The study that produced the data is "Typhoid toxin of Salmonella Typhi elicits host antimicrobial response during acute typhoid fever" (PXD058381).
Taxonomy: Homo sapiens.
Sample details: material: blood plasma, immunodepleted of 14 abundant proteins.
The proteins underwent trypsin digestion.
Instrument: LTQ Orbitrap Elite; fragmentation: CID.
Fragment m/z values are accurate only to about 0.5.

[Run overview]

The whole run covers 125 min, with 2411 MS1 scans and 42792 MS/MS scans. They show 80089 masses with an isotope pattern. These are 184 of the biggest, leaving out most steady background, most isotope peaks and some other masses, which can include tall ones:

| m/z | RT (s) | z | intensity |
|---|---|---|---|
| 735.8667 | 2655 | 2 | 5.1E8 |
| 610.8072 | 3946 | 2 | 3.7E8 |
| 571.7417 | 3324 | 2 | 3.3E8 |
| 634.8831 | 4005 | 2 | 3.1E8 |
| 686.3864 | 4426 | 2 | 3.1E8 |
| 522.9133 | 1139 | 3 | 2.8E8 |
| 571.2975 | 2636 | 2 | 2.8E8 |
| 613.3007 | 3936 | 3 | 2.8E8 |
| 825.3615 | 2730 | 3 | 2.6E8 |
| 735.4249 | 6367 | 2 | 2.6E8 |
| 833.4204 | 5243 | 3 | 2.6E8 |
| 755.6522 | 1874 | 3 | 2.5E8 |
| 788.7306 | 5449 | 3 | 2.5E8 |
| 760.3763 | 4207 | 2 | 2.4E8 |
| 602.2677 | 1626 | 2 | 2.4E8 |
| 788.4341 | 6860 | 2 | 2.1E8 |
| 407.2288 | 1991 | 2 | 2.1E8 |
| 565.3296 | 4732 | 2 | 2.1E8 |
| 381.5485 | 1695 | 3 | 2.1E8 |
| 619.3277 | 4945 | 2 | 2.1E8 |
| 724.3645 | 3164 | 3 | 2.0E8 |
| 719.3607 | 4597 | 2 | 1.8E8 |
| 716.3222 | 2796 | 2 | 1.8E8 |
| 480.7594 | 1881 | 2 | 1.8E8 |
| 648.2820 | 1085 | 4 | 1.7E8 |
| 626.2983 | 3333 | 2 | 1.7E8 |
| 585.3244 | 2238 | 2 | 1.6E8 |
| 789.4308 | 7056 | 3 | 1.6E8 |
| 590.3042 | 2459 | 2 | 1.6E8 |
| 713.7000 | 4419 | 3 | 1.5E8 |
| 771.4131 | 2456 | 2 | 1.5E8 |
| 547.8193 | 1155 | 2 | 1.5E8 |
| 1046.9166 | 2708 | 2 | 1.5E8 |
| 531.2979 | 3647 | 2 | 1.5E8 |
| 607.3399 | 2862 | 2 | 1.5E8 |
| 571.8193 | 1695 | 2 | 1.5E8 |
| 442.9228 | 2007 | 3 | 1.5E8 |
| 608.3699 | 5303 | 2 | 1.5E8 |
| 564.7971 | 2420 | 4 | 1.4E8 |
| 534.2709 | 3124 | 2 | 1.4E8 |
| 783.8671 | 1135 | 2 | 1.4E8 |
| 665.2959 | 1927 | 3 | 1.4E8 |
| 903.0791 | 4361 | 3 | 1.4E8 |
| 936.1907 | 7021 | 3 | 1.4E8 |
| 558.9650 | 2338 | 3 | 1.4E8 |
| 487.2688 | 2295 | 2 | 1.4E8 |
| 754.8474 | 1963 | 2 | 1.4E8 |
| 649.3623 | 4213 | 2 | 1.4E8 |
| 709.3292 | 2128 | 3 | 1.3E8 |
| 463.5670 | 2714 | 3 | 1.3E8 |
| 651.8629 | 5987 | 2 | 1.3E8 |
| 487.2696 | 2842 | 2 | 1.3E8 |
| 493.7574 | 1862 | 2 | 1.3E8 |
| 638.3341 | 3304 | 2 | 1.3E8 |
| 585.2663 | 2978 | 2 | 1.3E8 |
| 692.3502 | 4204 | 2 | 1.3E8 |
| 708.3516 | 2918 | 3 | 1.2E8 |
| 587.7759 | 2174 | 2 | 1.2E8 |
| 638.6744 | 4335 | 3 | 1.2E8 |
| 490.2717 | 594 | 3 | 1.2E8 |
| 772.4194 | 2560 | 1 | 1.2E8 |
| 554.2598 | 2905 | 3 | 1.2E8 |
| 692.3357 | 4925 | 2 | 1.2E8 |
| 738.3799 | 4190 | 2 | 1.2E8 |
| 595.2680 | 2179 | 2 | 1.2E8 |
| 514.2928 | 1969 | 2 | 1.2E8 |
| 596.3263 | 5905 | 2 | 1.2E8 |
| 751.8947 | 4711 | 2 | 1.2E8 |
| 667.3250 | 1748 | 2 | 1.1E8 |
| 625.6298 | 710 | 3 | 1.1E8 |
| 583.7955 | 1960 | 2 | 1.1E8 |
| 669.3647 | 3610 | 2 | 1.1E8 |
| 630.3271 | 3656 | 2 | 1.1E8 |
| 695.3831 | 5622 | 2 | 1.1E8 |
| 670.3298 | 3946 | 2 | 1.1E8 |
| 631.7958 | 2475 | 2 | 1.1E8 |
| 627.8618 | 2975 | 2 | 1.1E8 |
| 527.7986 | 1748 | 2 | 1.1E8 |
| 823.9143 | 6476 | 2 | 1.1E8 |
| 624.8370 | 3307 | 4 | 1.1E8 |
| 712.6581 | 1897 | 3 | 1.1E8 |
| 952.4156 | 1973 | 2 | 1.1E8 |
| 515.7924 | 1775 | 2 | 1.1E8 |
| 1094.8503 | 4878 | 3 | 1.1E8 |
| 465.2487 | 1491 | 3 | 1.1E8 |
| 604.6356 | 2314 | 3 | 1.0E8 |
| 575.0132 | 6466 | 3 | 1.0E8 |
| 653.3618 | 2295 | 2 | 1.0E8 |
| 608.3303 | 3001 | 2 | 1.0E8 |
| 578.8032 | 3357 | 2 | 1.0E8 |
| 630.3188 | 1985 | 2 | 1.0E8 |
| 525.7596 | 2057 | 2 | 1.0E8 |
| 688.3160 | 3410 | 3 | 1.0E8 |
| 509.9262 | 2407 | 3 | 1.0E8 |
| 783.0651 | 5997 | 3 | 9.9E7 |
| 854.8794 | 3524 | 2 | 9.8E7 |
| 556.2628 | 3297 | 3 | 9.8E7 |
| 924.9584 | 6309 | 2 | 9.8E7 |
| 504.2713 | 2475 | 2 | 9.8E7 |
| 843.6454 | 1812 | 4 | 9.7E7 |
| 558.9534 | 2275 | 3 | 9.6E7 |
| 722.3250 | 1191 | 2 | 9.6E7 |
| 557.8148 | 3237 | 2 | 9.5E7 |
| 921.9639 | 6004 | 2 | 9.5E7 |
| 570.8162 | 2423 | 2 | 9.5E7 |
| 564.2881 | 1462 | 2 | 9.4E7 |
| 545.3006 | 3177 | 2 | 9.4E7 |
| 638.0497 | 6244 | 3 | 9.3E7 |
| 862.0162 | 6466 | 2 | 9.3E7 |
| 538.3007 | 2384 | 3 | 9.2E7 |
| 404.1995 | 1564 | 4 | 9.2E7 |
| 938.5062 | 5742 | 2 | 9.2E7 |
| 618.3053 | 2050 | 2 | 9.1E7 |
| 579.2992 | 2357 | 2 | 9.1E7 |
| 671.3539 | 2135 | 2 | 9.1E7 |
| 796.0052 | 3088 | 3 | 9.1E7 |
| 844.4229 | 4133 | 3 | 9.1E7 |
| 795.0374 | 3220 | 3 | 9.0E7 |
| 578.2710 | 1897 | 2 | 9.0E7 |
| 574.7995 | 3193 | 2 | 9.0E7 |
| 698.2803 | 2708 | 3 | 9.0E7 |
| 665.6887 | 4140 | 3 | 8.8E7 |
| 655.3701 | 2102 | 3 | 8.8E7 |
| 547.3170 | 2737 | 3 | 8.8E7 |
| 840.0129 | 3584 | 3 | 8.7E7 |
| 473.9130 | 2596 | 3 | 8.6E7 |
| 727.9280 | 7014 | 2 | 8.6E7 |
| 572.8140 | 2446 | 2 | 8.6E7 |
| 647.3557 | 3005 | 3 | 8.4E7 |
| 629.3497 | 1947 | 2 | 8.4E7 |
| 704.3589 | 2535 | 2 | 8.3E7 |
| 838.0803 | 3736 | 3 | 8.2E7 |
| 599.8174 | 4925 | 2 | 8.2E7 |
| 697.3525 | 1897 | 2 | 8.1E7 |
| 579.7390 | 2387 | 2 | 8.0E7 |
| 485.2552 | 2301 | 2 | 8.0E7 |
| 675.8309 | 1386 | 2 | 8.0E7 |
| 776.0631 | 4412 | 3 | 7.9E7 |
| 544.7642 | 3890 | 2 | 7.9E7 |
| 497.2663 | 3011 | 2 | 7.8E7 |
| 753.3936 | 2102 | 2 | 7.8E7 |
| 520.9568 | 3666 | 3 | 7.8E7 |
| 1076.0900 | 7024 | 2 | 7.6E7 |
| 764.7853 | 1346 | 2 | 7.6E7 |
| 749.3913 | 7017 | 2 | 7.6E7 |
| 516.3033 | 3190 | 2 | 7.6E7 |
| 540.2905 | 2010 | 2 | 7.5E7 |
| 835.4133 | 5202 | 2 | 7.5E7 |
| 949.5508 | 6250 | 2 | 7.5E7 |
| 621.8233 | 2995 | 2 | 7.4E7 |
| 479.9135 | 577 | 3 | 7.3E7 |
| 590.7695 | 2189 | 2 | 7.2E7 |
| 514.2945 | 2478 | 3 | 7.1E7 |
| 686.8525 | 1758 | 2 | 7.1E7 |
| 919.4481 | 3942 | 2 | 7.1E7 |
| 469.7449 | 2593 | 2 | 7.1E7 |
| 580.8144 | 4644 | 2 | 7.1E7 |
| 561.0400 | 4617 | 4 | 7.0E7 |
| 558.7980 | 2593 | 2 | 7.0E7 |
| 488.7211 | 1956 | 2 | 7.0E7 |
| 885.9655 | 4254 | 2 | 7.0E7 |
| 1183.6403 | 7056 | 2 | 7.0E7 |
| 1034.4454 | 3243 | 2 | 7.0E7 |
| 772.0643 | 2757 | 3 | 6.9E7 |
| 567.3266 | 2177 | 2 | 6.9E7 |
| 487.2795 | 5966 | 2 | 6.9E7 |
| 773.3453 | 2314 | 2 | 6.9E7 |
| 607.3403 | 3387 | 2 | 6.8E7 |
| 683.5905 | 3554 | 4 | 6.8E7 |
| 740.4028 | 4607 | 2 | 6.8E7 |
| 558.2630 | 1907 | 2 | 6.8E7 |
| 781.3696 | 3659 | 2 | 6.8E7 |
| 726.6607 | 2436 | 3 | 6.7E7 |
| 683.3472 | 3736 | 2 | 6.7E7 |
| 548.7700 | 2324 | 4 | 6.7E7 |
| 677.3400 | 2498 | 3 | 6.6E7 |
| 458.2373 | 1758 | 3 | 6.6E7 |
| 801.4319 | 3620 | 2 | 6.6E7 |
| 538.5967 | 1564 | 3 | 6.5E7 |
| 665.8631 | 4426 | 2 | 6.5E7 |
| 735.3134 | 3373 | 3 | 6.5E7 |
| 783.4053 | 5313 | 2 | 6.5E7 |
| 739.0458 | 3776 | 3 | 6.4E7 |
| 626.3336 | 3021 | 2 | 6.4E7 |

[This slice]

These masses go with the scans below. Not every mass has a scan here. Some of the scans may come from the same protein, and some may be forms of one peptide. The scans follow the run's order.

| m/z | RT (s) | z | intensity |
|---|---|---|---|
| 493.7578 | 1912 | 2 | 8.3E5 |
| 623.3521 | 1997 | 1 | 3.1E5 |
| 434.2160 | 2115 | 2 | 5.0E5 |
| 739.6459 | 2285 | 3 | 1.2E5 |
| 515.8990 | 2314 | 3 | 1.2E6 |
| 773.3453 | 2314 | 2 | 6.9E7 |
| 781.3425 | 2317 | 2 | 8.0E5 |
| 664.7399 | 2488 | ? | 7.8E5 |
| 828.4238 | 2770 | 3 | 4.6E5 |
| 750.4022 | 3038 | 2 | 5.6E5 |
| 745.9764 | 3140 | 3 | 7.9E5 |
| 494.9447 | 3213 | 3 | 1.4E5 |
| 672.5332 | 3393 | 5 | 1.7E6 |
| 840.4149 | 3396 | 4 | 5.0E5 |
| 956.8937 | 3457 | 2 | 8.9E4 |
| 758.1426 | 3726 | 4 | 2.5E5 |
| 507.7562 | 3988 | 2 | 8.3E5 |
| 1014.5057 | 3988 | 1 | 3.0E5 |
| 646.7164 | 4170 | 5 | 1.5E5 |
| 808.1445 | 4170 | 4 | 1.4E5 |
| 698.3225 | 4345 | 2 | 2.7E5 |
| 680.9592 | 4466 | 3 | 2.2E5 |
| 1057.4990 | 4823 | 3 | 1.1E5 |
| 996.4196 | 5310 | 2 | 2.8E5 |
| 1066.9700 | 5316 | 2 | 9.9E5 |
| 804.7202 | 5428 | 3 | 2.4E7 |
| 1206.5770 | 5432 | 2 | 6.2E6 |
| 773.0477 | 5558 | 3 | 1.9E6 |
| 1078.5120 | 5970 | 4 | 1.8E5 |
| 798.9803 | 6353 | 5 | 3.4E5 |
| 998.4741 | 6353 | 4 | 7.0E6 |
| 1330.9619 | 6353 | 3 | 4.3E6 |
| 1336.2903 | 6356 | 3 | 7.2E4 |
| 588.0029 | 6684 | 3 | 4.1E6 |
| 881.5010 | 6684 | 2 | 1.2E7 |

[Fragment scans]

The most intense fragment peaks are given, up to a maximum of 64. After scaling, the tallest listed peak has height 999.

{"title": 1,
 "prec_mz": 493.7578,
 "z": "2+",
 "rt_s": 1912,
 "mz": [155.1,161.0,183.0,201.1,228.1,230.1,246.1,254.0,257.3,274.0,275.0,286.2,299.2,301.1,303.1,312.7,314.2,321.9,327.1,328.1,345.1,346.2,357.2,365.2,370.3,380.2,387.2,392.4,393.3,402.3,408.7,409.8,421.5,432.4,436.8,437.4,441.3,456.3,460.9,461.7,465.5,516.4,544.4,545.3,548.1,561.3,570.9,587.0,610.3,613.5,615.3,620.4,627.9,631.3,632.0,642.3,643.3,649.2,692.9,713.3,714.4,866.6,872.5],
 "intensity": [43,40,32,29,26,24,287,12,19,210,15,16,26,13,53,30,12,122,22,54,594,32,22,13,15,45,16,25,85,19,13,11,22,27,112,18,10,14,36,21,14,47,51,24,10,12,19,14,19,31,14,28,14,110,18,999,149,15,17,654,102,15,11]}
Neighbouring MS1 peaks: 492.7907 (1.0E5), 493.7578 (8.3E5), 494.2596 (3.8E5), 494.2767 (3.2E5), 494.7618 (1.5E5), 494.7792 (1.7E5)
Peaks accounted for: 246.1 -> y2, 303.1 -> y3, 642.3 -> y6, 321.9 -> y6 2+, 713.3 -> y7, 357.2 -> y7 2+, 274.0 -> b2, 345.1 -> b3, 228.1 -> y2-H2O, 312.7 -> y6-H2O 2+, 327.1 -> b3-H2O, 328.1 -> b3-NH3, 643.3 -> y6 iso1, 714.4 -> y7 iso1
Interpretation: C[Carbamidomethyl]LAPLEGAR
Reliability: high
Source protein: Alpha-1B-glycoprotein (A1BG, P04217)

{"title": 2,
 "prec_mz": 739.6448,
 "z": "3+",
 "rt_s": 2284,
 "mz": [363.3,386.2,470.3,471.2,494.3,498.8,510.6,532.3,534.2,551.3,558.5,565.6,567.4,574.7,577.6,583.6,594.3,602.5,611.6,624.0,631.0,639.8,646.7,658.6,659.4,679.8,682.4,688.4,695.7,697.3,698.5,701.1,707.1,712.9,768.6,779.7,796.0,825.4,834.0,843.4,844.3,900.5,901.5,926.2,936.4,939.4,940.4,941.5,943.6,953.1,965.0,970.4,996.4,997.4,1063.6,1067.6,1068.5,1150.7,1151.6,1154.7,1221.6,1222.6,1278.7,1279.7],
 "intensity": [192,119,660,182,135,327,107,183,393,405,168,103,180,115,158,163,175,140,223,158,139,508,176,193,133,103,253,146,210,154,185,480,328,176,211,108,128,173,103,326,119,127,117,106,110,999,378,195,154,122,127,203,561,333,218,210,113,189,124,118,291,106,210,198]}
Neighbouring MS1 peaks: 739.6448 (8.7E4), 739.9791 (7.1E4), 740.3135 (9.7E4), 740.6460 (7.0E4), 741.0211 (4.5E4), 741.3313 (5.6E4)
Peaks accounted for: 363.3 -> y3, 494.3 -> y4, 551.3 -> y5, 682.4 -> y6, 939.4 -> y8, 470.3 -> y8 2+, 996.4 -> y9, 498.8 -> y9 2+, 1067.6 -> y10, 534.2 -> y10 2+, 1154.7 -> y11, 843.4 -> b7, 900.5 -> b8, 1063.6 -> b9, 532.3 -> b9 2+, 1150.7 -> b10, 1221.6 -> b11, 611.6 -> b11 2+, 1278.7 -> b12, 639.8 -> b12 2+, 768.6 -> b14 2+, 834.0 -> b15 2+, 631.0 -> b12-H2O 2+, 602.5 -> b11-H2O 2+ or b5, 844.3 -> b7 iso1, 940.4 -> y8 iso1, 997.4 -> y9 iso1, 1068.5 -> y10 iso1, 1151.6 -> b10 iso1, 1222.6 -> b11 iso1, 1279.7 -> b12 iso1
Interpretation: KED[Dehydrated]SC[Carbamidomethyl]QLGYSAGPC[Carbamidomethyl]MGMTSR
Reliability: low
Also possible: KEDS[Dehydrated]C[Carbamidomethyl]QLGYSAGPC[Carbamidomethyl]MGMTSR [very low]; KE[Dehydrated]DSC[Carbamidomethyl]QLGYSAGPC[Carbamidomethyl]MGMTSR [very low]
These differ only in where the modification sits.
Source protein: Protein AMBP (AMBP, P02760)

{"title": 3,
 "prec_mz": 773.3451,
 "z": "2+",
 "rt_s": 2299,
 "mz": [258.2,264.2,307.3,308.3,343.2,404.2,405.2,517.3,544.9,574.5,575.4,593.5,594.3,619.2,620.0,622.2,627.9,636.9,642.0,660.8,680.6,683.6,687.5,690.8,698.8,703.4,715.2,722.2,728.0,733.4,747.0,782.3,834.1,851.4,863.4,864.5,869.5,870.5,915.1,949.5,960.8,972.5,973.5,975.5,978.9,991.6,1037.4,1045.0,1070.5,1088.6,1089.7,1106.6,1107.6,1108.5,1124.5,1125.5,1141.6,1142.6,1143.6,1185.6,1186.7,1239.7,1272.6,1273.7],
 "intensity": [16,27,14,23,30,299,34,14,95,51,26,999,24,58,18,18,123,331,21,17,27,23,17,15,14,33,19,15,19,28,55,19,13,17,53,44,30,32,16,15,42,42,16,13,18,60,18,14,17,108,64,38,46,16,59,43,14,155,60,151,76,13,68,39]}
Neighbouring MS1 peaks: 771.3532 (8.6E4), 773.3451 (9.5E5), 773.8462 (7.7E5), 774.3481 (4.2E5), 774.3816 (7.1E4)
Peaks accounted for: 404.2 -> y3, 574.5 -> y5, 703.4 -> y6, 863.4 -> y7, 991.6 -> y8, 1088.6 -> y9, 544.9 -> y9 2+, 1185.6 -> y10, 593.5 -> y10 2+, 1272.6 -> y11, 636.9 -> y11 2+, 680.6 -> y12 2+, 683.6 -> b6, 972.5 -> b8, 1142.6 -> b10, 627.9 -> y11-H2O 2+, 343.2 -> b3-H2O, 1124.5 -> b10-H2O, 405.2 -> y3 iso1, 575.4 -> y5 iso1, 1089.7 -> y9 iso1, 1143.6 -> b10 iso1, 1186.7 -> y10 iso1, 1273.7 -> y11 iso1
Interpretation: WSSPPQC[Carbamidomethyl]EGLPC[Carbamidomethyl]K
Reliability: high
Source protein: Complement factor H (CFH, P08603)

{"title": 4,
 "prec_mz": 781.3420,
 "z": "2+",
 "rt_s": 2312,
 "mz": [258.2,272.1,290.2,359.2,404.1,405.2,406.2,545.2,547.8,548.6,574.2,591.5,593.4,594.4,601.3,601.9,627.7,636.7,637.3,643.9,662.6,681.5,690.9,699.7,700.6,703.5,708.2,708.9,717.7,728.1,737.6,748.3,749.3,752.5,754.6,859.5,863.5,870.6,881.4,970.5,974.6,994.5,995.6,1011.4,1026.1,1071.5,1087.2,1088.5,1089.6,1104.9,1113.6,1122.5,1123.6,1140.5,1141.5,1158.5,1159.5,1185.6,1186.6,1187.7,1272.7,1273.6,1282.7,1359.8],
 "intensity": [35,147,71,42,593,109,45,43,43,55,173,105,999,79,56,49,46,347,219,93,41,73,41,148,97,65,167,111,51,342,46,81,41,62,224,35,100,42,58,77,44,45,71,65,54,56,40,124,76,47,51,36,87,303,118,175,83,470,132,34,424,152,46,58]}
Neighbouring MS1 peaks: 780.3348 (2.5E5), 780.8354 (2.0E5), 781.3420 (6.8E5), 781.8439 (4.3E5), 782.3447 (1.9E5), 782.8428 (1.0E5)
Relative to scan 3, the neutral mass is about 15.99 Da heavier. Shared peaks include that scan's y5, y6, y7, y9, y10, y10 2+, y11 and y11 2+. Moved by the same mass: that scan's b10 to 1158.5.
Peaks accounted for: 404.1 -> y3, 574.2 -> y5, 703.5 -> y6, 863.5 -> y7, 1088.5 -> y9, 1185.6 -> y10, 593.4 -> y10 2+, 1272.7 -> y11, 636.7 -> y11 2+, 1359.8 -> y12, 859.5 -> b7, 1158.5 -> b10, 974.6 -> y8-NH3, 1071.5 -> y9-NH3, 272.1 -> b2-H2O, 359.2 -> b3-H2O, 681.5 -> b6-H2O, 970.5 -> b8-H2O, 1140.5 -> b10-H2O, 405.2 -> y3 iso1, 1089.6 -> y9 iso1, 1159.5 -> b10 iso1, 1186.6 -> y10 iso1, 1273.6 -> y11 iso1
Interpretation: W[Oxidation]SSPPQC[Carbamidomethyl]EGLPC[Carbamidomethyl]K
Reliability: fairly high
Source protein: Complement factor H (CFH, P08603)

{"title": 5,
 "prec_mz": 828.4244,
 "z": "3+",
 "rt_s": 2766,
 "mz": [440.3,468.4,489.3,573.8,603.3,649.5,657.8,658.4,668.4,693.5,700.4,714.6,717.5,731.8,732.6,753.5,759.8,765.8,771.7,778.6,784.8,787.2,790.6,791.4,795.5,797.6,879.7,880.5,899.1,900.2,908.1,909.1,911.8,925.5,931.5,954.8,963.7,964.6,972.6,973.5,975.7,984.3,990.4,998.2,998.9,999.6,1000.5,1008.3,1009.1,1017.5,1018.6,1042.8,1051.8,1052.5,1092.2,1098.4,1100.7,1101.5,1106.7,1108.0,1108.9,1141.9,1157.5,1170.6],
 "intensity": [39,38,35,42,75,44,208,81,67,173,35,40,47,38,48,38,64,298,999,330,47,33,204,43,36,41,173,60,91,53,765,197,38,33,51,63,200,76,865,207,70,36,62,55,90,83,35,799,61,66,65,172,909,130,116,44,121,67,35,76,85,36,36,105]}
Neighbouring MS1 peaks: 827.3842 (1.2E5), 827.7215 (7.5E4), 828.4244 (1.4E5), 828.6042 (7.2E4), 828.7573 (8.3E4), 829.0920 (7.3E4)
Peaks accounted for: 657.8 -> y12 2+, 693.5 -> y13 2+, 778.6 -> y15 2+, 879.7 -> y17 2+, 908.1 -> y18 2+, 972.6 -> y19 2+, 1008.3 -> y20 2+, 1051.8 -> y21 2+, 771.7 -> y23 3+, 790.6 -> y24 3+, 468.4 -> b5, 668.4 -> b7, 899.1 -> y18-H2O 2+, 963.7 -> y19-H2O 2+
Interpretation: LGPLSAEGTTGLAPAGQTSEESRPR at M+1
Reliability: fairly high
Source protein: Tenascin-X (TNXB, P22105) (or a close relative)

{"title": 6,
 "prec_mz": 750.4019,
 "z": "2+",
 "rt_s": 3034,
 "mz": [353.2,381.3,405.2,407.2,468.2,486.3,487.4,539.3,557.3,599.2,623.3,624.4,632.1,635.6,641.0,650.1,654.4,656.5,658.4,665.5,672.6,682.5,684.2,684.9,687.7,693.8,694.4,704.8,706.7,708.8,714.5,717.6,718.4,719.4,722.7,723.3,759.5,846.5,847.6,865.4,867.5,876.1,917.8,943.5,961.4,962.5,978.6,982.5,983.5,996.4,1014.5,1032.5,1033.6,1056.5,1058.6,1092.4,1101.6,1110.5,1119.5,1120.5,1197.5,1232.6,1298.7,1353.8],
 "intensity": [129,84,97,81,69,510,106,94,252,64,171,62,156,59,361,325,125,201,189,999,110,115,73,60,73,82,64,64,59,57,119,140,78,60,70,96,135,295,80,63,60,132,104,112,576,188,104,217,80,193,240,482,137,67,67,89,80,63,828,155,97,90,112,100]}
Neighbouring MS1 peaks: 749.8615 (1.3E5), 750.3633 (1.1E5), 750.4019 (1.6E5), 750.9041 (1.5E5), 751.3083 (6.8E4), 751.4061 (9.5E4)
Peaks accounted for: 486.3 -> y4, 557.3 -> y5, 658.4 -> y6, 759.5 -> y7, 846.5 -> y8, 961.4 -> y9, 1032.5 -> y10, 1119.5 -> y11, 1232.6 -> y12, 665.5 -> y13 2+, 381.3 -> b4, 539.3 -> b6, 654.4 -> b7, 943.5 -> b10, 1014.5 -> b11, 1353.8 -> b14, 1101.6 -> y11-H2O, 656.5 -> y13-H2O 2+, 684.9 -> y14-H2O 2+, 723.3 -> b8-H2O, 353.2 -> a4, 487.4 -> y4 iso1, 847.6 -> y8 iso1, 962.5 -> y9 iso1, 1033.6 -> y10 iso1, 1120.5 -> y11 iso1
Interpretation: LGPISADSTTAPLEK
Reliability: high
Source protein: Tenascin-X (TNXB, P22105)

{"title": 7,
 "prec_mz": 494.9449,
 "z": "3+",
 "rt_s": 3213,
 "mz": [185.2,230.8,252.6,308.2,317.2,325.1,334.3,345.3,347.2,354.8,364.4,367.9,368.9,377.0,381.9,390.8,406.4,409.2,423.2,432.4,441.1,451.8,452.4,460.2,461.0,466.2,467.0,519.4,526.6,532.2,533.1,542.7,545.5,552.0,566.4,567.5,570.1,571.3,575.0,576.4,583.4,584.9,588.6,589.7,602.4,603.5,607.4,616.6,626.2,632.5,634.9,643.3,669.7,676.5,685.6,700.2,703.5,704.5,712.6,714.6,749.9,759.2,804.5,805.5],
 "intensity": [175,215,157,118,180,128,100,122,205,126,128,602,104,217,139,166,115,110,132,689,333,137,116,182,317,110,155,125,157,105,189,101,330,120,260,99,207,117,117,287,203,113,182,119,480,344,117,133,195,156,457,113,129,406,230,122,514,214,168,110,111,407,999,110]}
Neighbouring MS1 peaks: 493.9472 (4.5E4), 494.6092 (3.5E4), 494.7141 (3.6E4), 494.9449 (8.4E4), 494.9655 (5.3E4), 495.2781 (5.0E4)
Peaks accounted for: 345.3 -> y3, 432.4 -> y4, 545.5 -> y5, 602.4 -> y6, 703.5 -> y7, 607.4 -> y11 2+, 685.6 -> y12 2+, 390.8 -> b6 2+, 526.6 -> b9 2+, 570.1 -> b10 2+, 461.0 -> b8-H2O 2+, 704.5 -> y7 iso1
Interpretation: IRPHT[Formyl]FTGLSGLR
Reliability: low
Also possible: [Formyl]-IRPHTFTGLSGLR [very low]
These differ only in where the modification sits.
Source protein: Insulin-like growth factor-binding protein complex acid labile subunit (IGFALS, P35858)

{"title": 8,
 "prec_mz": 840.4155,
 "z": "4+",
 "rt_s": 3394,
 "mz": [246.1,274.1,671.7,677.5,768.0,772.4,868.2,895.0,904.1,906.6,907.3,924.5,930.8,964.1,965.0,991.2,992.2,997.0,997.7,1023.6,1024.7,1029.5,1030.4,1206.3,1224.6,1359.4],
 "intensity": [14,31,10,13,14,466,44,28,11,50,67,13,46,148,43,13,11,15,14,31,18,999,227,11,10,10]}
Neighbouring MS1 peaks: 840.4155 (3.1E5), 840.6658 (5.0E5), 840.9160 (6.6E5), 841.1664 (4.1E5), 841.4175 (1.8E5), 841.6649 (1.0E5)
Peaks accounted for: 906.6 -> y24 3+, 964.1 -> y26 3+, 1029.5 -> y28 3+ or b28 3+
Interpretation: C[Carbamidomethyl]LPVTAPENGKIVSSAMEPDREYHFGQAVR
Reliability: fairly high
Source protein: Complement factor H (CFH, P08603)

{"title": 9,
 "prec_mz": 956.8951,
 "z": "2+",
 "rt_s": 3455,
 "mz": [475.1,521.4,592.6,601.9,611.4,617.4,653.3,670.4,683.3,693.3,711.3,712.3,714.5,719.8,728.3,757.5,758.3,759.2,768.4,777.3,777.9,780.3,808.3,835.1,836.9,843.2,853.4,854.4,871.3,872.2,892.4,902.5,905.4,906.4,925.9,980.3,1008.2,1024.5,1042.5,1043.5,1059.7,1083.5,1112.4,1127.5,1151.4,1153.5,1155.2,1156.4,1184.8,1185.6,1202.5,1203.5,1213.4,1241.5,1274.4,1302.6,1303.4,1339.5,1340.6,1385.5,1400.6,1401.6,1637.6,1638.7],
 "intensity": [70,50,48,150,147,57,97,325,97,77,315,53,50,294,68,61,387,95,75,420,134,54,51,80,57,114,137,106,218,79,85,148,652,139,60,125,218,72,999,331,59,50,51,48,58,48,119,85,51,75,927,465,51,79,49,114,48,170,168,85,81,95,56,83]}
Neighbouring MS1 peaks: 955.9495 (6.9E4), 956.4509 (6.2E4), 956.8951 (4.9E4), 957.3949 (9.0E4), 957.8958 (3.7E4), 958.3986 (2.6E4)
Peaks accounted for: 611.4 -> y5, 758.3 -> y6, 905.4 -> y7, 1042.5 -> y8, 1202.5 -> y9, 601.9 -> y9 2+, 1339.5 -> y10, 670.4 -> y10 2+, 719.8 -> y11 2+, 777.3 -> y12 2+, 835.1 -> y13 2+, 475.1 -> b4, 711.3 -> b6, 871.3 -> b7, 1008.2 -> b8, 1155.2 -> b9, 1302.6 -> b10, 1637.6 -> b13, 1024.5 -> y8-H2O, 1185.6 -> y9-NH3, 768.4 -> y12-H2O 2+, 693.3 -> b6-H2O, 853.4 -> b7-H2O, 1385.5 -> b11-H2O, 683.3 -> a6, 843.2 -> a7, 980.3 -> a8, 1274.4 -> a10, 712.3 -> b6 iso1, 759.2 -> y6 iso1, 872.2 -> b7 iso1, 906.4 -> y7 iso1, 1043.5 -> y8 iso1, 1203.5 -> y9 iso1, 1340.6 -> y10 iso1
Interpretation: C[Pyro-carbamidomethyl]TDDVHC[Carbamidomethyl]HFFTYATR
Reliability: medium
Source protein: Coagulation factor XI (F11, P03951), if the peptide is right

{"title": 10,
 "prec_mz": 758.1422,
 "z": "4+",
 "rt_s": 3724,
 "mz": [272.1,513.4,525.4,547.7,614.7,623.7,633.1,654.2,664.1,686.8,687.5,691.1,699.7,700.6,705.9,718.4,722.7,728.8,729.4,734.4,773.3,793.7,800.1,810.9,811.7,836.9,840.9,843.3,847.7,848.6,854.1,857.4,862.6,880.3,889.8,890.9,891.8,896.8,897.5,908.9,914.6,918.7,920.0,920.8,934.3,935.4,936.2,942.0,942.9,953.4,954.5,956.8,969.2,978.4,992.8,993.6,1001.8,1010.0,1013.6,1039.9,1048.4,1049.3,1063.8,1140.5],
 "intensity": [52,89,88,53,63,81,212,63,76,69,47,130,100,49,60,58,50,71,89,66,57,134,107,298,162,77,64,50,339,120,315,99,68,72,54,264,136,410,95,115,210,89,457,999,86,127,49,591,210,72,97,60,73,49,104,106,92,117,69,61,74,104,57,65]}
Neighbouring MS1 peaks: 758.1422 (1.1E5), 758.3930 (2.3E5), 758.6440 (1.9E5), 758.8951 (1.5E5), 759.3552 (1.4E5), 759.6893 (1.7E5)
Peaks accounted for: 633.1 -> y6, 734.4 -> y7, 847.7 -> y8, 686.8 -> y12 2+, 843.3 -> y15 2+, 935.4 -> y17 2+, 623.7 -> y17 3+, 992.8 -> y18 2+, 1049.3 -> y19 2+, 810.9 -> y22 3+, 854.1 -> y23 3+, 896.8 -> y24 3+, 272.1 -> b3, 800.1 -> b22 3+, 857.4 -> b24 3+, 848.6 -> y8 iso1
Interpretation: N[Deamidated]GVAQEPVHLDSPAIKHQFLLTGDTQGR
Reliability: medium
Also possible: NGVAQEPVHLDSPAIKHQ[Deamidated]FLLTGDTQGR [very low]
These differ only in where the modification sits.
Source protein: Alpha-1B-glycoprotein (A1BG, P04217)

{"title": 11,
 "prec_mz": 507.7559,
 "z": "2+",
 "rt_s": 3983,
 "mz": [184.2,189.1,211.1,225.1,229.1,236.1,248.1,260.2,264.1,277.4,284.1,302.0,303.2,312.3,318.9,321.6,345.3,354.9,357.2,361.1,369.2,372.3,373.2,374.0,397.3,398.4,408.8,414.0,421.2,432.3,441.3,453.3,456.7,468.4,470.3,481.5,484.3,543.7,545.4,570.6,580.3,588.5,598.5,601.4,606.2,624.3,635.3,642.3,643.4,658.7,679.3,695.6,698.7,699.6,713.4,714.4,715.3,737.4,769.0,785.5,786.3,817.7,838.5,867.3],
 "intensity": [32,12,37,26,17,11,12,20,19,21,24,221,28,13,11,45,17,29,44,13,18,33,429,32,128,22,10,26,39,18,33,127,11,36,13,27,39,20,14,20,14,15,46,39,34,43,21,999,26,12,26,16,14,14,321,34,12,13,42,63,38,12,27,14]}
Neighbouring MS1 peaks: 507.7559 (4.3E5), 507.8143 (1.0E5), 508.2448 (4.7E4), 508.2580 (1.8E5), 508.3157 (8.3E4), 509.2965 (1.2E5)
Compared with scan 1, the neutral mass is about 28.00 Da heavier. Shared peaks include scan 1's y3, y6, y6 2+, y7 and y7 2+. Moved by the same mass: scan 1's b2 to 302.0, b3 to 373.2.
Peaks accounted for: 303.2 -> y3, 642.3 -> y6, 321.6 -> y6 2+, 713.4 -> y7, 357.2 -> y7 2+, 302.0 -> b2, 373.2 -> b3, 624.3 -> y6-H2O, 284.1 -> b2-H2O, 374.0 -> b3 iso1, 643.4 -> y6 iso1, 714.4 -> y7 iso1
Interpretation: [Formyl]-C[Carbamidomethyl]LAPLEGAR
Reliability: fairly high
Source protein: Alpha-1B-glycoprotein (A1BG, P04217)

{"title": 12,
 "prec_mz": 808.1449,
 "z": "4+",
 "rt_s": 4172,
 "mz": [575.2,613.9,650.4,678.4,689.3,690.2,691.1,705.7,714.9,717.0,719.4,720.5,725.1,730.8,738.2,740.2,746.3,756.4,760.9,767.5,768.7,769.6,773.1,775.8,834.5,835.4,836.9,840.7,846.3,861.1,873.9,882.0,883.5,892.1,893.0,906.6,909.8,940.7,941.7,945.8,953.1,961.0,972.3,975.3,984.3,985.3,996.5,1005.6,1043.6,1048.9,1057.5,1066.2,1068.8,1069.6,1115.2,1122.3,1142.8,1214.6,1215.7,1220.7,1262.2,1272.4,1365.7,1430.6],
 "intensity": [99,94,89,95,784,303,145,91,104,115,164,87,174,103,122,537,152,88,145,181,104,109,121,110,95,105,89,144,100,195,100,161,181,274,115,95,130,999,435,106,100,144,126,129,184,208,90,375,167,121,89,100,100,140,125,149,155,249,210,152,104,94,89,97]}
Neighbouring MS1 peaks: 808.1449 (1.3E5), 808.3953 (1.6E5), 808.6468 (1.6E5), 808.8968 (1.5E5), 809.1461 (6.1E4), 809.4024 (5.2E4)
Peaks accounted for: 689.3 -> y6, 961.0 -> y17 2+, 835.4 -> b14 2+, 892.1 -> b15 2+, 984.3 -> b17 2+, 1057.5 -> b18 2+, 1122.3 -> b19 2+, 1214.6 -> b21 2+, 575.2 -> y5-NH3, 940.7 -> b16 2+ or y25 3+, 690.2 -> y6 iso1
Interpretation: WSHPPSC[Carbamidomethyl]IKTDC[Carbamidomethyl]LSLPSFENAIPMGEKK
Reliability: fairly high
Source protein: Complement factor H (CFH, P08603)

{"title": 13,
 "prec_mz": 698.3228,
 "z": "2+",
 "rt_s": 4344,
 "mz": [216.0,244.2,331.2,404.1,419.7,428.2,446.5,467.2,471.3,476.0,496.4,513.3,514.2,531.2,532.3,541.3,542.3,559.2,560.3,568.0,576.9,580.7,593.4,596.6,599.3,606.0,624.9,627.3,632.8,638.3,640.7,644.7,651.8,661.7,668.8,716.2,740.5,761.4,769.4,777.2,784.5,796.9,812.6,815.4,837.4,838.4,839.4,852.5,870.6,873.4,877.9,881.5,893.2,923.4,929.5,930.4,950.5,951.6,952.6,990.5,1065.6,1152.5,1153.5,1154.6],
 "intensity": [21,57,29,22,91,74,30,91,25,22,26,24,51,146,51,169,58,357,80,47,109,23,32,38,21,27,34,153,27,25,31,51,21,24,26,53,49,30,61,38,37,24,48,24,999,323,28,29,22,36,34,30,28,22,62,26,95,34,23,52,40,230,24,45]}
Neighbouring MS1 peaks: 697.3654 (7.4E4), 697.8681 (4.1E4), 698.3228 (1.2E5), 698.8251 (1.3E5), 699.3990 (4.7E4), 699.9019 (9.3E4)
Peaks accounted for: 467.2 -> y3, 627.3 -> y4, 740.5 -> y5, 837.4 -> y6, 419.7 -> y6 2+, 950.5 -> y7, 1065.6 -> y8, 1152.5 -> y9, 576.9 -> y9 2+, 244.2 -> b2, 331.2 -> b3, 559.2 -> b5, 769.4 -> b7, 929.5 -> b8, 428.2 -> b4-H2O, 541.3 -> b5-H2O, 638.3 -> b6-H2O, 542.3 -> b5-H2O iso1, 560.3 -> b5 iso1, 838.4 -> y6 iso1, 930.4 -> b8 iso1, 951.6 -> y7 iso1, 1153.5 -> y9 iso1
Interpretation: GWSDLPIC[Carbamidomethyl]YER
Reliability: high
Source protein: Complement factor H (CFH, P08603)

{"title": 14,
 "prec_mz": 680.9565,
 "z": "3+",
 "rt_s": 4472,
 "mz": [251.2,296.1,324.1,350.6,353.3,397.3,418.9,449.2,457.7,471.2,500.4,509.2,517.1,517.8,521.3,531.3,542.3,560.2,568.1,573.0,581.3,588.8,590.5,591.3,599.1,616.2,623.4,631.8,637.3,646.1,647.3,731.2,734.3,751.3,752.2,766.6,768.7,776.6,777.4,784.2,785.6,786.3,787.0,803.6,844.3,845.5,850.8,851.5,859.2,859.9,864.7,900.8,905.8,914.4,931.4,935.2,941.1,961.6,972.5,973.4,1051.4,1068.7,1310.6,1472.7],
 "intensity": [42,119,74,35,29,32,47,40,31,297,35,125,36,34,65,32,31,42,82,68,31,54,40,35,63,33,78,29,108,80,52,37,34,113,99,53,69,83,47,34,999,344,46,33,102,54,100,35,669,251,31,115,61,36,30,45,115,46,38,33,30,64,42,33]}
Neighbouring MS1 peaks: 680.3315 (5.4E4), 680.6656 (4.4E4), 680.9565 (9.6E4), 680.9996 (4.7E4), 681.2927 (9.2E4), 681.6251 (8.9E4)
Peaks accounted for: 509.2 -> y4, 637.3 -> y5, 751.3 -> y6, 914.4 -> y7, 457.7 -> y7 2+, 1310.6 -> y11, 785.6 -> y13 2+, 859.2 -> y14 2+, 941.1 -> y15 2+, 324.1 -> b2, 471.2 -> b3, 568.1 -> b4, 731.2 -> b5, 844.3 -> b6, 646.1 -> b10 2+, 734.3 -> y6-NH3, 1051.4 -> y9-NH3, 296.1 -> a2, 850.8 -> y14-NH3 2+ or y14-H2O 2+, 845.5 -> b6 iso1
Interpretation: C[Carbamidomethyl]YFPYLEN[Ammonia-loss]GYNQNYGR
Reliability: medium
Source protein: Complement factor H (CFH, P08603) (or a close relative), if the peptide is right

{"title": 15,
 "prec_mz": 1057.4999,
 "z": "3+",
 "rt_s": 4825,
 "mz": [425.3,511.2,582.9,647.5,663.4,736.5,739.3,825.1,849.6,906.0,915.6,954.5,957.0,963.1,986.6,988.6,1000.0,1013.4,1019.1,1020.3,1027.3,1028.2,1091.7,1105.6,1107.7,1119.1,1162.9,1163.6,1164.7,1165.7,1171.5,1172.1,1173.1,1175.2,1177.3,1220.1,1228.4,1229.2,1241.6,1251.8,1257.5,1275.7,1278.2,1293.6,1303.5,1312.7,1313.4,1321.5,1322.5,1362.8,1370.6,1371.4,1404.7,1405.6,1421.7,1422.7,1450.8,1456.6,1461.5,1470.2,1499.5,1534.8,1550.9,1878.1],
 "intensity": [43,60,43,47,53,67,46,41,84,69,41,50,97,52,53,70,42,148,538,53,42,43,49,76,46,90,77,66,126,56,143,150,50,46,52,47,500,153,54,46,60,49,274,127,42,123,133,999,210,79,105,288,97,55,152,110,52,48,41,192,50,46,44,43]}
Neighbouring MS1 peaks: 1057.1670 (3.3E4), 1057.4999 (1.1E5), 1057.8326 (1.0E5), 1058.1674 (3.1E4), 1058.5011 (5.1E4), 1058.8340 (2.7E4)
Peaks accounted for: 736.5 -> y6, 849.6 -> y7, 425.3 -> y7 2+, 1107.7 -> y9, 1164.7 -> y10, 582.9 -> y10 2+, 1293.6 -> y11, 647.5 -> y11 2+, 1421.7 -> y12, 1534.8 -> y13, 906.0 -> y15 2+, 963.1 -> y16 2+, 1091.7 -> y18 2+, 1171.5 -> y19 2+, 1228.4 -> y20 2+, 1321.5 -> y22 2+, 1370.6 -> y23 2+, 957.0 -> y24 3+, 1499.5 -> y25 2+, 1019.1 -> y26 3+, 988.6 -> b9, 1470.2 -> b25 2+, 1275.7 -> y11-H2O, 1404.7 -> y12-NH3, 511.2 -> b5-H2O, 1165.7 -> y10 iso1, 1405.6 -> y12-NH3 iso1, 1422.7 -> y12 iso1
Interpretation: DGEKVSVLC[Carbamidomethyl]QENYLIQEGEEITC[Carbamidomethyl]KDGR at M+1
Reliability: medium
Also possible: DGEKVSVLC[Carbamidomethyl]QEN[Deamidated]YLIQEGEEITC[Carbamidomethyl]KDGR [very low]; DGEKVSVLC[Carbamidomethyl]Q[Deamidated]ENYLIQEGEEITC[Carbamidomethyl]KDGR [very low]
Source protein: Complement factor H (CFH, P08603)

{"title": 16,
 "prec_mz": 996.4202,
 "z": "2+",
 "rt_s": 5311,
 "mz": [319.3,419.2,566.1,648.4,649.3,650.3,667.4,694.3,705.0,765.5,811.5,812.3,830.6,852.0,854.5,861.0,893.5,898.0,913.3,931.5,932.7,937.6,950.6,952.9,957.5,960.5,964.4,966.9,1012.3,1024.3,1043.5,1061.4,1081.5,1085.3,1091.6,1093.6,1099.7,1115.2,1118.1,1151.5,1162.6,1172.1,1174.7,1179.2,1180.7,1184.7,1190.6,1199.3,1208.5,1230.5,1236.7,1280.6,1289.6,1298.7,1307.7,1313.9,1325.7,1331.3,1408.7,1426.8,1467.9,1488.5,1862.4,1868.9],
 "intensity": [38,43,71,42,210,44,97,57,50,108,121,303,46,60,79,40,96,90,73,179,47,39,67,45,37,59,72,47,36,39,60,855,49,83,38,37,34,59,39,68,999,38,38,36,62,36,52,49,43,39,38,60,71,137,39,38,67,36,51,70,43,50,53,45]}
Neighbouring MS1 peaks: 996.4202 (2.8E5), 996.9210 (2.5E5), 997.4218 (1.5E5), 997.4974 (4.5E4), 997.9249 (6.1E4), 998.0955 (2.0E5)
Peaks accounted for: 694.3 -> y6, 765.5 -> y7, 893.5 -> y8, 1061.4 -> y10, 1162.6 -> y11, 1325.7 -> y12, 1426.8 -> y13, 861.0 -> y15 2+, 419.2 -> b3, 667.4 -> b5, 830.6 -> b6, 931.5 -> b7, 1099.7 -> b9, 1298.7 -> b11, 1043.5 -> y10-H2O, 1307.7 -> y12-H2O, 1408.7 -> y13-H2O, 649.3 -> b5-H2O, 812.3 -> b6-H2O, 1081.5 -> b9-H2O, 1280.6 -> b11-H2O, 932.7 -> b7 iso1
Interpretation: C[Carbamidomethyl]Q[Ammonia-loss]FFTYTPAQASC[Carbamidomethyl]NEGK
Reliability: fairly high
Source protein: Coagulation factor XI (F11, P03951)

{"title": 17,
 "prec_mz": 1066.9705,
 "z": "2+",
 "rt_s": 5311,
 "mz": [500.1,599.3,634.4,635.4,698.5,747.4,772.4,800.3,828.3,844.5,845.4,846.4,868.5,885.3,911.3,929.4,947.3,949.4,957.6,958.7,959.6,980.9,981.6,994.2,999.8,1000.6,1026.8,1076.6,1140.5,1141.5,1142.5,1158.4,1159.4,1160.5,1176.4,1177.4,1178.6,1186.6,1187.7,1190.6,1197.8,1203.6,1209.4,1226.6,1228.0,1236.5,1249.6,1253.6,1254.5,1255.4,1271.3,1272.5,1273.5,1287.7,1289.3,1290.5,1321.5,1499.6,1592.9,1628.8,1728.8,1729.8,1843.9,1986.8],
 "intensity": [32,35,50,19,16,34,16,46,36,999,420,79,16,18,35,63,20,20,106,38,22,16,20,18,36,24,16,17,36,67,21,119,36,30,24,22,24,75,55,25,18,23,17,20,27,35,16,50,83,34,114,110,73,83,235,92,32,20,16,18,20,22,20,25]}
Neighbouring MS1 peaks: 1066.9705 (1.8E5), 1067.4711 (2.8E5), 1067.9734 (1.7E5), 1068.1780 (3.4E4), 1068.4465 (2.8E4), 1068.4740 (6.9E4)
Peaks accounted for: 634.4 -> y5, 747.4 -> y6, 844.5 -> y7, 957.6 -> y8, 1186.6 -> y10, 1287.7 -> y11, 1728.8 -> y15, 947.3 -> b8, 1176.4 -> b10, 1289.3 -> b11, 1499.6 -> b13, 828.3 -> b7-H2O, 929.4 -> b8-H2O, 1158.4 -> b10-H2O, 1271.3 -> b11-H2O, 635.4 -> y5 iso1, 845.4 -> y7 iso1, 958.7 -> y8 iso1, 1177.4 -> b10 iso1, 1187.7 -> y10 iso1, 1729.8 -> y15 iso1
Interpretation: EC[Carbamidomethyl]DTD[Dehydrated]GWTNDIPIC[Carbamidomethyl]EVVK
Reliability: very low
Also possible: EC[Carbamidomethyl]D[Dehydrated]TDGWTNDIPIC[Carbamidomethyl]EVVK [very low]; EC[Carbamidomethyl]DT[Dehydrated]DGWTNDIPIC[Carbamidomethyl]EVVK [very low]
These differ only in where the modification sits.
Source protein: Complement factor H (CFH, P08603)

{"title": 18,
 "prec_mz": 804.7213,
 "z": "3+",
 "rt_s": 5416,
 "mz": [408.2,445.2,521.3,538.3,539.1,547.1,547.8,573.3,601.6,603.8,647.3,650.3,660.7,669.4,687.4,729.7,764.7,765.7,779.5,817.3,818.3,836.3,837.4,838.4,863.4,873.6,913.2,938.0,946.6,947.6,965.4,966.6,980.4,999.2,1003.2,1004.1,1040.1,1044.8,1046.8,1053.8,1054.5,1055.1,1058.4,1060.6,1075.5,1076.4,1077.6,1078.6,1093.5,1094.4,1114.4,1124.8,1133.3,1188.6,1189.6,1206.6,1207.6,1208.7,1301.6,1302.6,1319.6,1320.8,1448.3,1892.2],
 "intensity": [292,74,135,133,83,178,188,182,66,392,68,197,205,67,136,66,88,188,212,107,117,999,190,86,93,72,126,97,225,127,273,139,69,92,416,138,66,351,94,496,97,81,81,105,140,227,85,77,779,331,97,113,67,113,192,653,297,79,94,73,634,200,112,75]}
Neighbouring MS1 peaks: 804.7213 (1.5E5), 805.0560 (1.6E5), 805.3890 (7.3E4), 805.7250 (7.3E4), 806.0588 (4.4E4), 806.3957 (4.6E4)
Peaks accounted for: 408.2 -> y3, 521.3 -> y4, 650.3 -> y5, 836.3 -> y7, 965.4 -> y8, 863.4 -> y14 2+, 687.4 -> b6, 817.3 -> b14 2+, 946.6 -> b16 2+, 1003.2 -> b17 2+, 1053.8 -> b18 2+, 1133.3 -> b19 2+, 818.3 -> y7-H2O, 1055.1 -> y17-H2O 2+, 669.4 -> b6-H2O, 1188.6 -> b10-H2O, 1044.8 -> b18-H2O 2+, 603.8 -> y10 2+ or b10 2+, 660.7 -> y11 2+ or b11 2+, 1075.5 -> b9-H2O or y9-H2O, 1076.4 -> b9-NH3 or y9-NH3, 1093.5 -> y9 or b9, 1206.6 -> b10 or y10, 1301.6 -> b11-H2O or y11-H2O, 1319.6 -> y11 or b11, 837.4 -> y7 iso1, 966.6 -> y8 iso1
Interpretation: VSVLC[Carbamidomethyl]QENYLIQEGEEITC[Carbamidomethyl]K
Reliability: high
Source protein: Complement factor H (CFH, P08603)

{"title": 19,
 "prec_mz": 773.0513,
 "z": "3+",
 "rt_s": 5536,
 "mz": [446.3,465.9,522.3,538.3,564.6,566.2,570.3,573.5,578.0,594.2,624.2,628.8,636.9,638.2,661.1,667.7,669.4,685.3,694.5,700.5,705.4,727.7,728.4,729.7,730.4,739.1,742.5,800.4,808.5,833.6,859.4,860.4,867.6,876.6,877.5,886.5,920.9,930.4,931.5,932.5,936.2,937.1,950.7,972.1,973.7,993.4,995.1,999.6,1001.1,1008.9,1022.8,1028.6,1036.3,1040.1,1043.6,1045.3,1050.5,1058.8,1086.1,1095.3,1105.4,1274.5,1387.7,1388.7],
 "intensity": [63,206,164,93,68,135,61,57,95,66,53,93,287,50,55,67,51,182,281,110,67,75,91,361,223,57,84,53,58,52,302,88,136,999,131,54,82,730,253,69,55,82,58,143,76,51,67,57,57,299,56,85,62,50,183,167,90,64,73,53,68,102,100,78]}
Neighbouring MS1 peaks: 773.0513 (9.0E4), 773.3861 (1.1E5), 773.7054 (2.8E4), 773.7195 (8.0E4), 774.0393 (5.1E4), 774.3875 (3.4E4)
Peaks accounted for: 446.3 -> y4, 705.4 -> y6, 833.6 -> y7, 930.4 -> y8, 465.9 -> y8 2+, 1043.6 -> y9, 522.3 -> y9 2+, 636.9 -> y11 2+, 729.7 -> y12 2+, 876.6 -> y15 2+, 1008.9 -> y17 2+, 566.2 -> b5, 859.4 -> b8, 1045.3 -> b9, 1274.5 -> b11, 1387.7 -> b12, 694.5 -> b12 2+, 972.1 -> b17 2+, 1028.6 -> b18 2+, 1086.1 -> b19 2+, 867.6 -> y15-H2O 2+, 685.3 -> b6-H2O or b12-H2O 2+, 860.4 -> b8 iso1, 931.5 -> y8 iso1, 1388.7 -> b12 iso1
Interpretation: SITC[Trioxidation]IHGVWTQLPQC[Carbamidomethyl]VAIDK
Reliability: fairly high
Source protein: Complement factor H (CFH, P08603)

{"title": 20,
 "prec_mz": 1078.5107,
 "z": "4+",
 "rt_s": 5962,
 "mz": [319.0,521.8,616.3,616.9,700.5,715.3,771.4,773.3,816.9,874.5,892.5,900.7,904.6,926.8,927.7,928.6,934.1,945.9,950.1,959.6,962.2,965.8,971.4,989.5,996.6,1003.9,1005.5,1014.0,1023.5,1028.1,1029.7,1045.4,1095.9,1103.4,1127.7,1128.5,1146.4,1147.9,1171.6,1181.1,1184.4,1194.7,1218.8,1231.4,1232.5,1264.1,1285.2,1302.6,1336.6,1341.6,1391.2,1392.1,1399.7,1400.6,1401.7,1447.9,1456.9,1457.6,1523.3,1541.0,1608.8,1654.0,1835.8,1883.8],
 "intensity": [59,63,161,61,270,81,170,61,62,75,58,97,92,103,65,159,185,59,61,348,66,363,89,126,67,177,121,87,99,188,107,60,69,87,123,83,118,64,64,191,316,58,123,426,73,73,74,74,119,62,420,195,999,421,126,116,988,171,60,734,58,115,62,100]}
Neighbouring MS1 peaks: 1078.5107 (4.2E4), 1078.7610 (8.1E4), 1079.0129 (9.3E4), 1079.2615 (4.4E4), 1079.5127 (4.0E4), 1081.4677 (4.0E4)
Peaks accounted for: 319.0 -> y3, 771.4 -> y7, 1005.5 -> y9, 1231.4 -> y11, 616.3 -> y11 2+, 1302.6 -> y12, 1399.7 -> y13, 700.5 -> y13 2+, 1029.7 -> y19 2+, 521.8 -> b8 2+, 715.3 -> b12 2+, 900.7 -> b16 2+, 950.1 -> b17 2+, 1127.7 -> b20 2+, 1184.4 -> b21 2+, 1285.2 -> b23 2+, 934.1 -> b25 3+, 1456.9 -> b26 2+, 1003.9 -> b27 3+, 1541.0 -> b28 2+, 1654.0 -> b30 2+, 1181.1 -> b32 3+, 1883.8 -> b34 2+, 1218.8 -> b22-H2O 2+, 1391.2 -> b25-H2O 2+, 1447.9 -> b26-H2O 2+, 1232.5 -> y11 iso1, 1400.6 -> y13 iso1
Interpretation: YRLHDNQN[Deamidated]GWSGDSAPVELILSDETLPAPEFSPEPESGR
Reliability: medium
Also possible: YRLHDN[Deamidated]QNGWSGDSAPVELILSDETLPAPEFSPEPESGR [very low]; YRLHDNQ[Deamidated]NGWSGDSAPVELILSDETLPAPEFSPEPESGR [very low]
These differ only in where the modification sits.
Source protein: Alpha-1B-glycoprotein (A1BG, P04217)

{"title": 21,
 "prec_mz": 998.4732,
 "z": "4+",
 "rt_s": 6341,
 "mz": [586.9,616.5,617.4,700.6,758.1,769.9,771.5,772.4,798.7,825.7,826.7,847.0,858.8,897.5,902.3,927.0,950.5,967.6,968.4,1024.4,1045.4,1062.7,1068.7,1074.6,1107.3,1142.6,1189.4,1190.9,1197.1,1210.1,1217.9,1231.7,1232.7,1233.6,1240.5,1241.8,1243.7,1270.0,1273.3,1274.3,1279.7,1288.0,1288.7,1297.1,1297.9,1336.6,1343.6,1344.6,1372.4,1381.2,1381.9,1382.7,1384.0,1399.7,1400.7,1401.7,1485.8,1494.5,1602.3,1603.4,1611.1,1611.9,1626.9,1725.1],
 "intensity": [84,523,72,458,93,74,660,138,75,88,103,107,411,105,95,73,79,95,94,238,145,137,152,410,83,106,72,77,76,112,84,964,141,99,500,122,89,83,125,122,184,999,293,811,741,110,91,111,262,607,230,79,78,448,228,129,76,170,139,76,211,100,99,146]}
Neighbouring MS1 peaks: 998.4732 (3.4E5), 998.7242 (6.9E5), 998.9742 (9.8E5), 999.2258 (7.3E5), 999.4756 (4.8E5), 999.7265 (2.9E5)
Peaks accounted for: 771.5 -> y7, 858.8 -> y8, 1231.7 -> y11, 616.5 -> y11 2+, 1399.7 -> y13, 700.6 -> y13 2+, 1142.6 -> y21 2+, 1382.7 -> b13, 967.6 -> b18 2+, 1240.5 -> b23 2+, 1297.1 -> b24 2+, 1381.2 -> b26 2+, 1611.1 -> b30 2+, 772.4 -> y7 iso1, 1232.7 -> y11 iso1, 1400.7 -> y13 iso1
Interpretation: LHDNQNGWSGDSAPVELILSDETLPAPEFSPEPESGR
Reliability: fairly high
Source protein: Alpha-1B-glycoprotein (A1BG, P04217)

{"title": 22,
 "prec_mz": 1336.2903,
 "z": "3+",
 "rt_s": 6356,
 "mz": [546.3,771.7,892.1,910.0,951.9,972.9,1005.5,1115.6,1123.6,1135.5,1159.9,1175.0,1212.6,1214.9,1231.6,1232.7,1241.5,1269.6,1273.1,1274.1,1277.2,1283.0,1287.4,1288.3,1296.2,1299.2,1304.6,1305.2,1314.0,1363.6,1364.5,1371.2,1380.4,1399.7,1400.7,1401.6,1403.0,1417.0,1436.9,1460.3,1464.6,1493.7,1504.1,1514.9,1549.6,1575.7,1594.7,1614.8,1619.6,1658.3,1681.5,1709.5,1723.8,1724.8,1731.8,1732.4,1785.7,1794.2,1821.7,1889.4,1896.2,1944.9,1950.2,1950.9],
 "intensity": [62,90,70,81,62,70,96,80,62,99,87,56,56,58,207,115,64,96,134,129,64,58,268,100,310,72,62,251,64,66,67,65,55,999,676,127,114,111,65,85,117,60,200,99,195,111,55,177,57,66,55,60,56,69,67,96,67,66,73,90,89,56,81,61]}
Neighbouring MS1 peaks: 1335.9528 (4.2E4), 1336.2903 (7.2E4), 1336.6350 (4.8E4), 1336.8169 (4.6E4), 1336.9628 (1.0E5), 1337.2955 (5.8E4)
Peaks accounted for: 771.7 -> y7, 1005.5 -> y9, 1231.6 -> y11, 1399.7 -> y13, 1944.9 -> y18, 972.9 -> y18 2+, 1614.8 -> y30 2+, 1821.7 -> y34 2+, 1594.7 -> b15, 1723.8 -> b16, 1950.2 -> b18, 1304.6 -> b24 2+, 1575.7 -> b29 2+, 1731.8 -> b32 2+, 1724.8 -> y16-H2O, 1658.3 -> b31-H2O 2+, 1212.6 -> a11, 1232.7 -> y11 iso1, 1400.7 -> y13 iso1
Interpretation: LHDNQNGW[Oxidation]SGDSAPVELILSDETLPAPEFSPEPESGR
Reliability: very low
Source protein: Alpha-1B-glycoprotein (A1BG, P04217), if the peptide is right

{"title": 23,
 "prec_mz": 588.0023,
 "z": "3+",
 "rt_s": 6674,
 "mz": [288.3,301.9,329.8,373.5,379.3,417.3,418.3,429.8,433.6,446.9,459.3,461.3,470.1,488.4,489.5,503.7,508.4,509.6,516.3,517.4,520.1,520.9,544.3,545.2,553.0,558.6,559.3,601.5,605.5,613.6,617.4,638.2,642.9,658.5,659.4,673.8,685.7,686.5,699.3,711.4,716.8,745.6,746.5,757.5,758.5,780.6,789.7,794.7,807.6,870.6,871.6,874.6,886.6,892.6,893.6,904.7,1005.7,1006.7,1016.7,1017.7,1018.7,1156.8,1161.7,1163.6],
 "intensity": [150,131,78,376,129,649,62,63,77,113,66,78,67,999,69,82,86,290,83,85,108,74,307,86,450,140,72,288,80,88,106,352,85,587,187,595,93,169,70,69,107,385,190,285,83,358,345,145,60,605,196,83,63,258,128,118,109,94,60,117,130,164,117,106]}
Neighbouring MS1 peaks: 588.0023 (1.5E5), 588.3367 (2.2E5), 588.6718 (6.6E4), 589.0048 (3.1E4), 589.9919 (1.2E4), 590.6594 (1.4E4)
Peaks accounted for: 288.3 -> y2, 417.3 -> y3, 488.4 -> y4, 601.5 -> y5, 658.5 -> y6, 329.8 -> y6 2+, 745.6 -> y7, 373.5 -> y7 2+, 892.6 -> y8, 446.9 -> y8 2+, 1005.7 -> y9, 503.7 -> y9 2+, 789.7 -> y14 2+, 461.3 -> b4, 686.5 -> b6, 757.5 -> b7, 870.6 -> b8, 1017.7 -> b9, 509.6 -> b9 2+, 553.0 -> b10 2+, 1161.7 -> b11, 638.2 -> b12 2+, 673.8 -> b13 2+, 794.7 -> b15 2+, 874.6 -> y8-H2O, 1156.8 -> y11-NH3, 418.3 -> y3 iso1, 489.5 -> y4 iso1, 659.4 -> y6 iso1, 746.5 -> y7 iso1, 758.5 -> b7 iso1, 871.6 -> b8 iso1, 893.6 -> y8 iso1
Interpretation: LAYLQPALFSGLAELR
Reliability: high
Source protein: Insulin-like growth factor-binding protein complex acid labile subunit (IGFALS, P35858)

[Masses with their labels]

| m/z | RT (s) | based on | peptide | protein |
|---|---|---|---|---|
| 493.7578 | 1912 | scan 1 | C[Carbamidomethyl]LAPLEGAR | A1BG |
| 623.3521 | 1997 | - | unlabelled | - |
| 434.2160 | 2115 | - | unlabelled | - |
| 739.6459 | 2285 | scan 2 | KED[Dehydrated]SC[Carbamidomethyl]QLGYSAGPC[Carbamidomethyl]MGMTSR (site uncertain) | AMBP |
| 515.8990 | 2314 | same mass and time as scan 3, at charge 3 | WSSPPQC[Carbamidomethyl]EGLPC[Carbamidomethyl]K | CFH |
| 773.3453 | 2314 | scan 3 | WSSPPQC[Carbamidomethyl]EGLPC[Carbamidomethyl]K | CFH |
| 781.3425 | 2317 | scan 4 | W[Oxidation]SSPPQC[Carbamidomethyl]EGLPC[Carbamidomethyl]K | CFH |
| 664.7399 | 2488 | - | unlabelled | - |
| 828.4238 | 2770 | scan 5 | LGPLSAEGTTGLAPAGQTSEESRPR at M+1 | TNXB (or a close relative) |
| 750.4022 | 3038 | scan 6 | LGPISADSTTAPLEK | TNXB |
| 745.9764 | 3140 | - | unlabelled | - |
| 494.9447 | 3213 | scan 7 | IRPHT[Formyl]FTGLSGLR (site uncertain) | IGFALS |
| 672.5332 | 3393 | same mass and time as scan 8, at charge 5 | C[Carbamidomethyl]LPVTAPENGKIVSSAMEPDREYHFGQAVR | CFH |
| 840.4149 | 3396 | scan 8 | C[Carbamidomethyl]LPVTAPENGKIVSSAMEPDREYHFGQAVR | CFH |
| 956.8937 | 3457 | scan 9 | C[Pyro-carbamidomethyl]TDDVHC[Carbamidomethyl]HFFTYATR (uncertain) | F11, if the peptide is right |
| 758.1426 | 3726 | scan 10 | N[Deamidated]GVAQEPVHLDSPAIKHQFLLTGDTQGR (site uncertain) | A1BG |
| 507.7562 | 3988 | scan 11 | [Formyl]-C[Carbamidomethyl]LAPLEGAR | A1BG |
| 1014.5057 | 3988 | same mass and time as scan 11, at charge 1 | [Formyl]-C[Carbamidomethyl]LAPLEGAR | A1BG |
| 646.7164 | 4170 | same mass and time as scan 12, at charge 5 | WSHPPSC[Carbamidomethyl]IKTDC[Carbamidomethyl]LSLPSFENAIPMGEKK | CFH |
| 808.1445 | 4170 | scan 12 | WSHPPSC[Carbamidomethyl]IKTDC[Carbamidomethyl]LSLPSFENAIPMGEKK | CFH |
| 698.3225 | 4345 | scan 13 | GWSDLPIC[Carbamidomethyl]YER | CFH |
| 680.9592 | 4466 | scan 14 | C[Carbamidomethyl]YFPYLEN[Ammonia-loss]GYNQNYGR (uncertain) | CFH (or a close relative), if the peptide is right |
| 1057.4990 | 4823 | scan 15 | DGEKVSVLC[Carbamidomethyl]QENYLIQEGEEITC[Carbamidomethyl]KDGR at M+1 (modification uncertain) | CFH |
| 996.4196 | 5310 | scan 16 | C[Carbamidomethyl]Q[Ammonia-loss]FFTYTPAQASC[Carbamidomethyl]NEGK | F11 |
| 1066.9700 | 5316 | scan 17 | EC[Carbamidomethyl]DTD[Dehydrated]GWTNDIPIC[Carbamidomethyl]EVVK (site uncertain) | CFH |
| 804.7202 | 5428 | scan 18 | VSVLC[Carbamidomethyl]QENYLIQEGEEITC[Carbamidomethyl]K | CFH |
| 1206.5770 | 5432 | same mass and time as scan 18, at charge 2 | VSVLC[Carbamidomethyl]QENYLIQEGEEITC[Carbamidomethyl]K | CFH |
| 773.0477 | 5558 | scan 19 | SITC[Trioxidation]IHGVWTQLPQC[Carbamidomethyl]VAIDK | CFH |
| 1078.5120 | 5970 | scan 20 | YRLHDNQN[Deamidated]GWSGDSAPVELILSDETLPAPEFSPEPESGR (site uncertain) | A1BG |
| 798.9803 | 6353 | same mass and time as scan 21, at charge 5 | LHDNQNGWSGDSAPVELILSDETLPAPEFSPEPESGR | A1BG |
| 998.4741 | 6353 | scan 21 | LHDNQNGWSGDSAPVELILSDETLPAPEFSPEPESGR | A1BG |
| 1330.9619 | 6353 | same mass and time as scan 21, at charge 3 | LHDNQNGWSGDSAPVELILSDETLPAPEFSPEPESGR | A1BG |
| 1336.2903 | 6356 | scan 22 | LHDNQNGW[Oxidation]SGDSAPVELILSDETLPAPEFSPEPESGR (only a guess) | A1BG, if the peptide is right |
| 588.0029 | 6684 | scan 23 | LAYLQPALFSGLAELR | IGFALS |
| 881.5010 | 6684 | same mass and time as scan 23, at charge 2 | LAYLQPALFSGLAELR | IGFALS |

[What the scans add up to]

- Scans 1, 10, 11, 20 and 21: 4 peptides of Alpha-1B-glycoprotein (A1BG, P04217). These scans cover residues 63-90, 281-319 and 325-333 of its 495 residues. Scan 22 may belong here too.
- Scans 3, 4, 8, 12, 13, 15, 17, 18 and 19: 8 peptides of Complement factor H (CFH, P08603). These scans cover residues 128-175, 557-567, 730-749, 831-857, 920-932 and 978-1005 of its 1231 residues. Scan 14 may belong here too.
- Scans 5 and 6: 2 peptides of Tenascin-X (TNXB, P22105). These scans cover residues 3432-3446 and 3633-3657 of its 4244 residues. 1 of the peptides could also come from a close relative.
- Scans 7 and 23: 2 peptides of Insulin-like growth factor-binding protein complex acid labile subunit (IGFALS, P35858). These scans cover residues 206-221 and 401-413 of its 605 residues.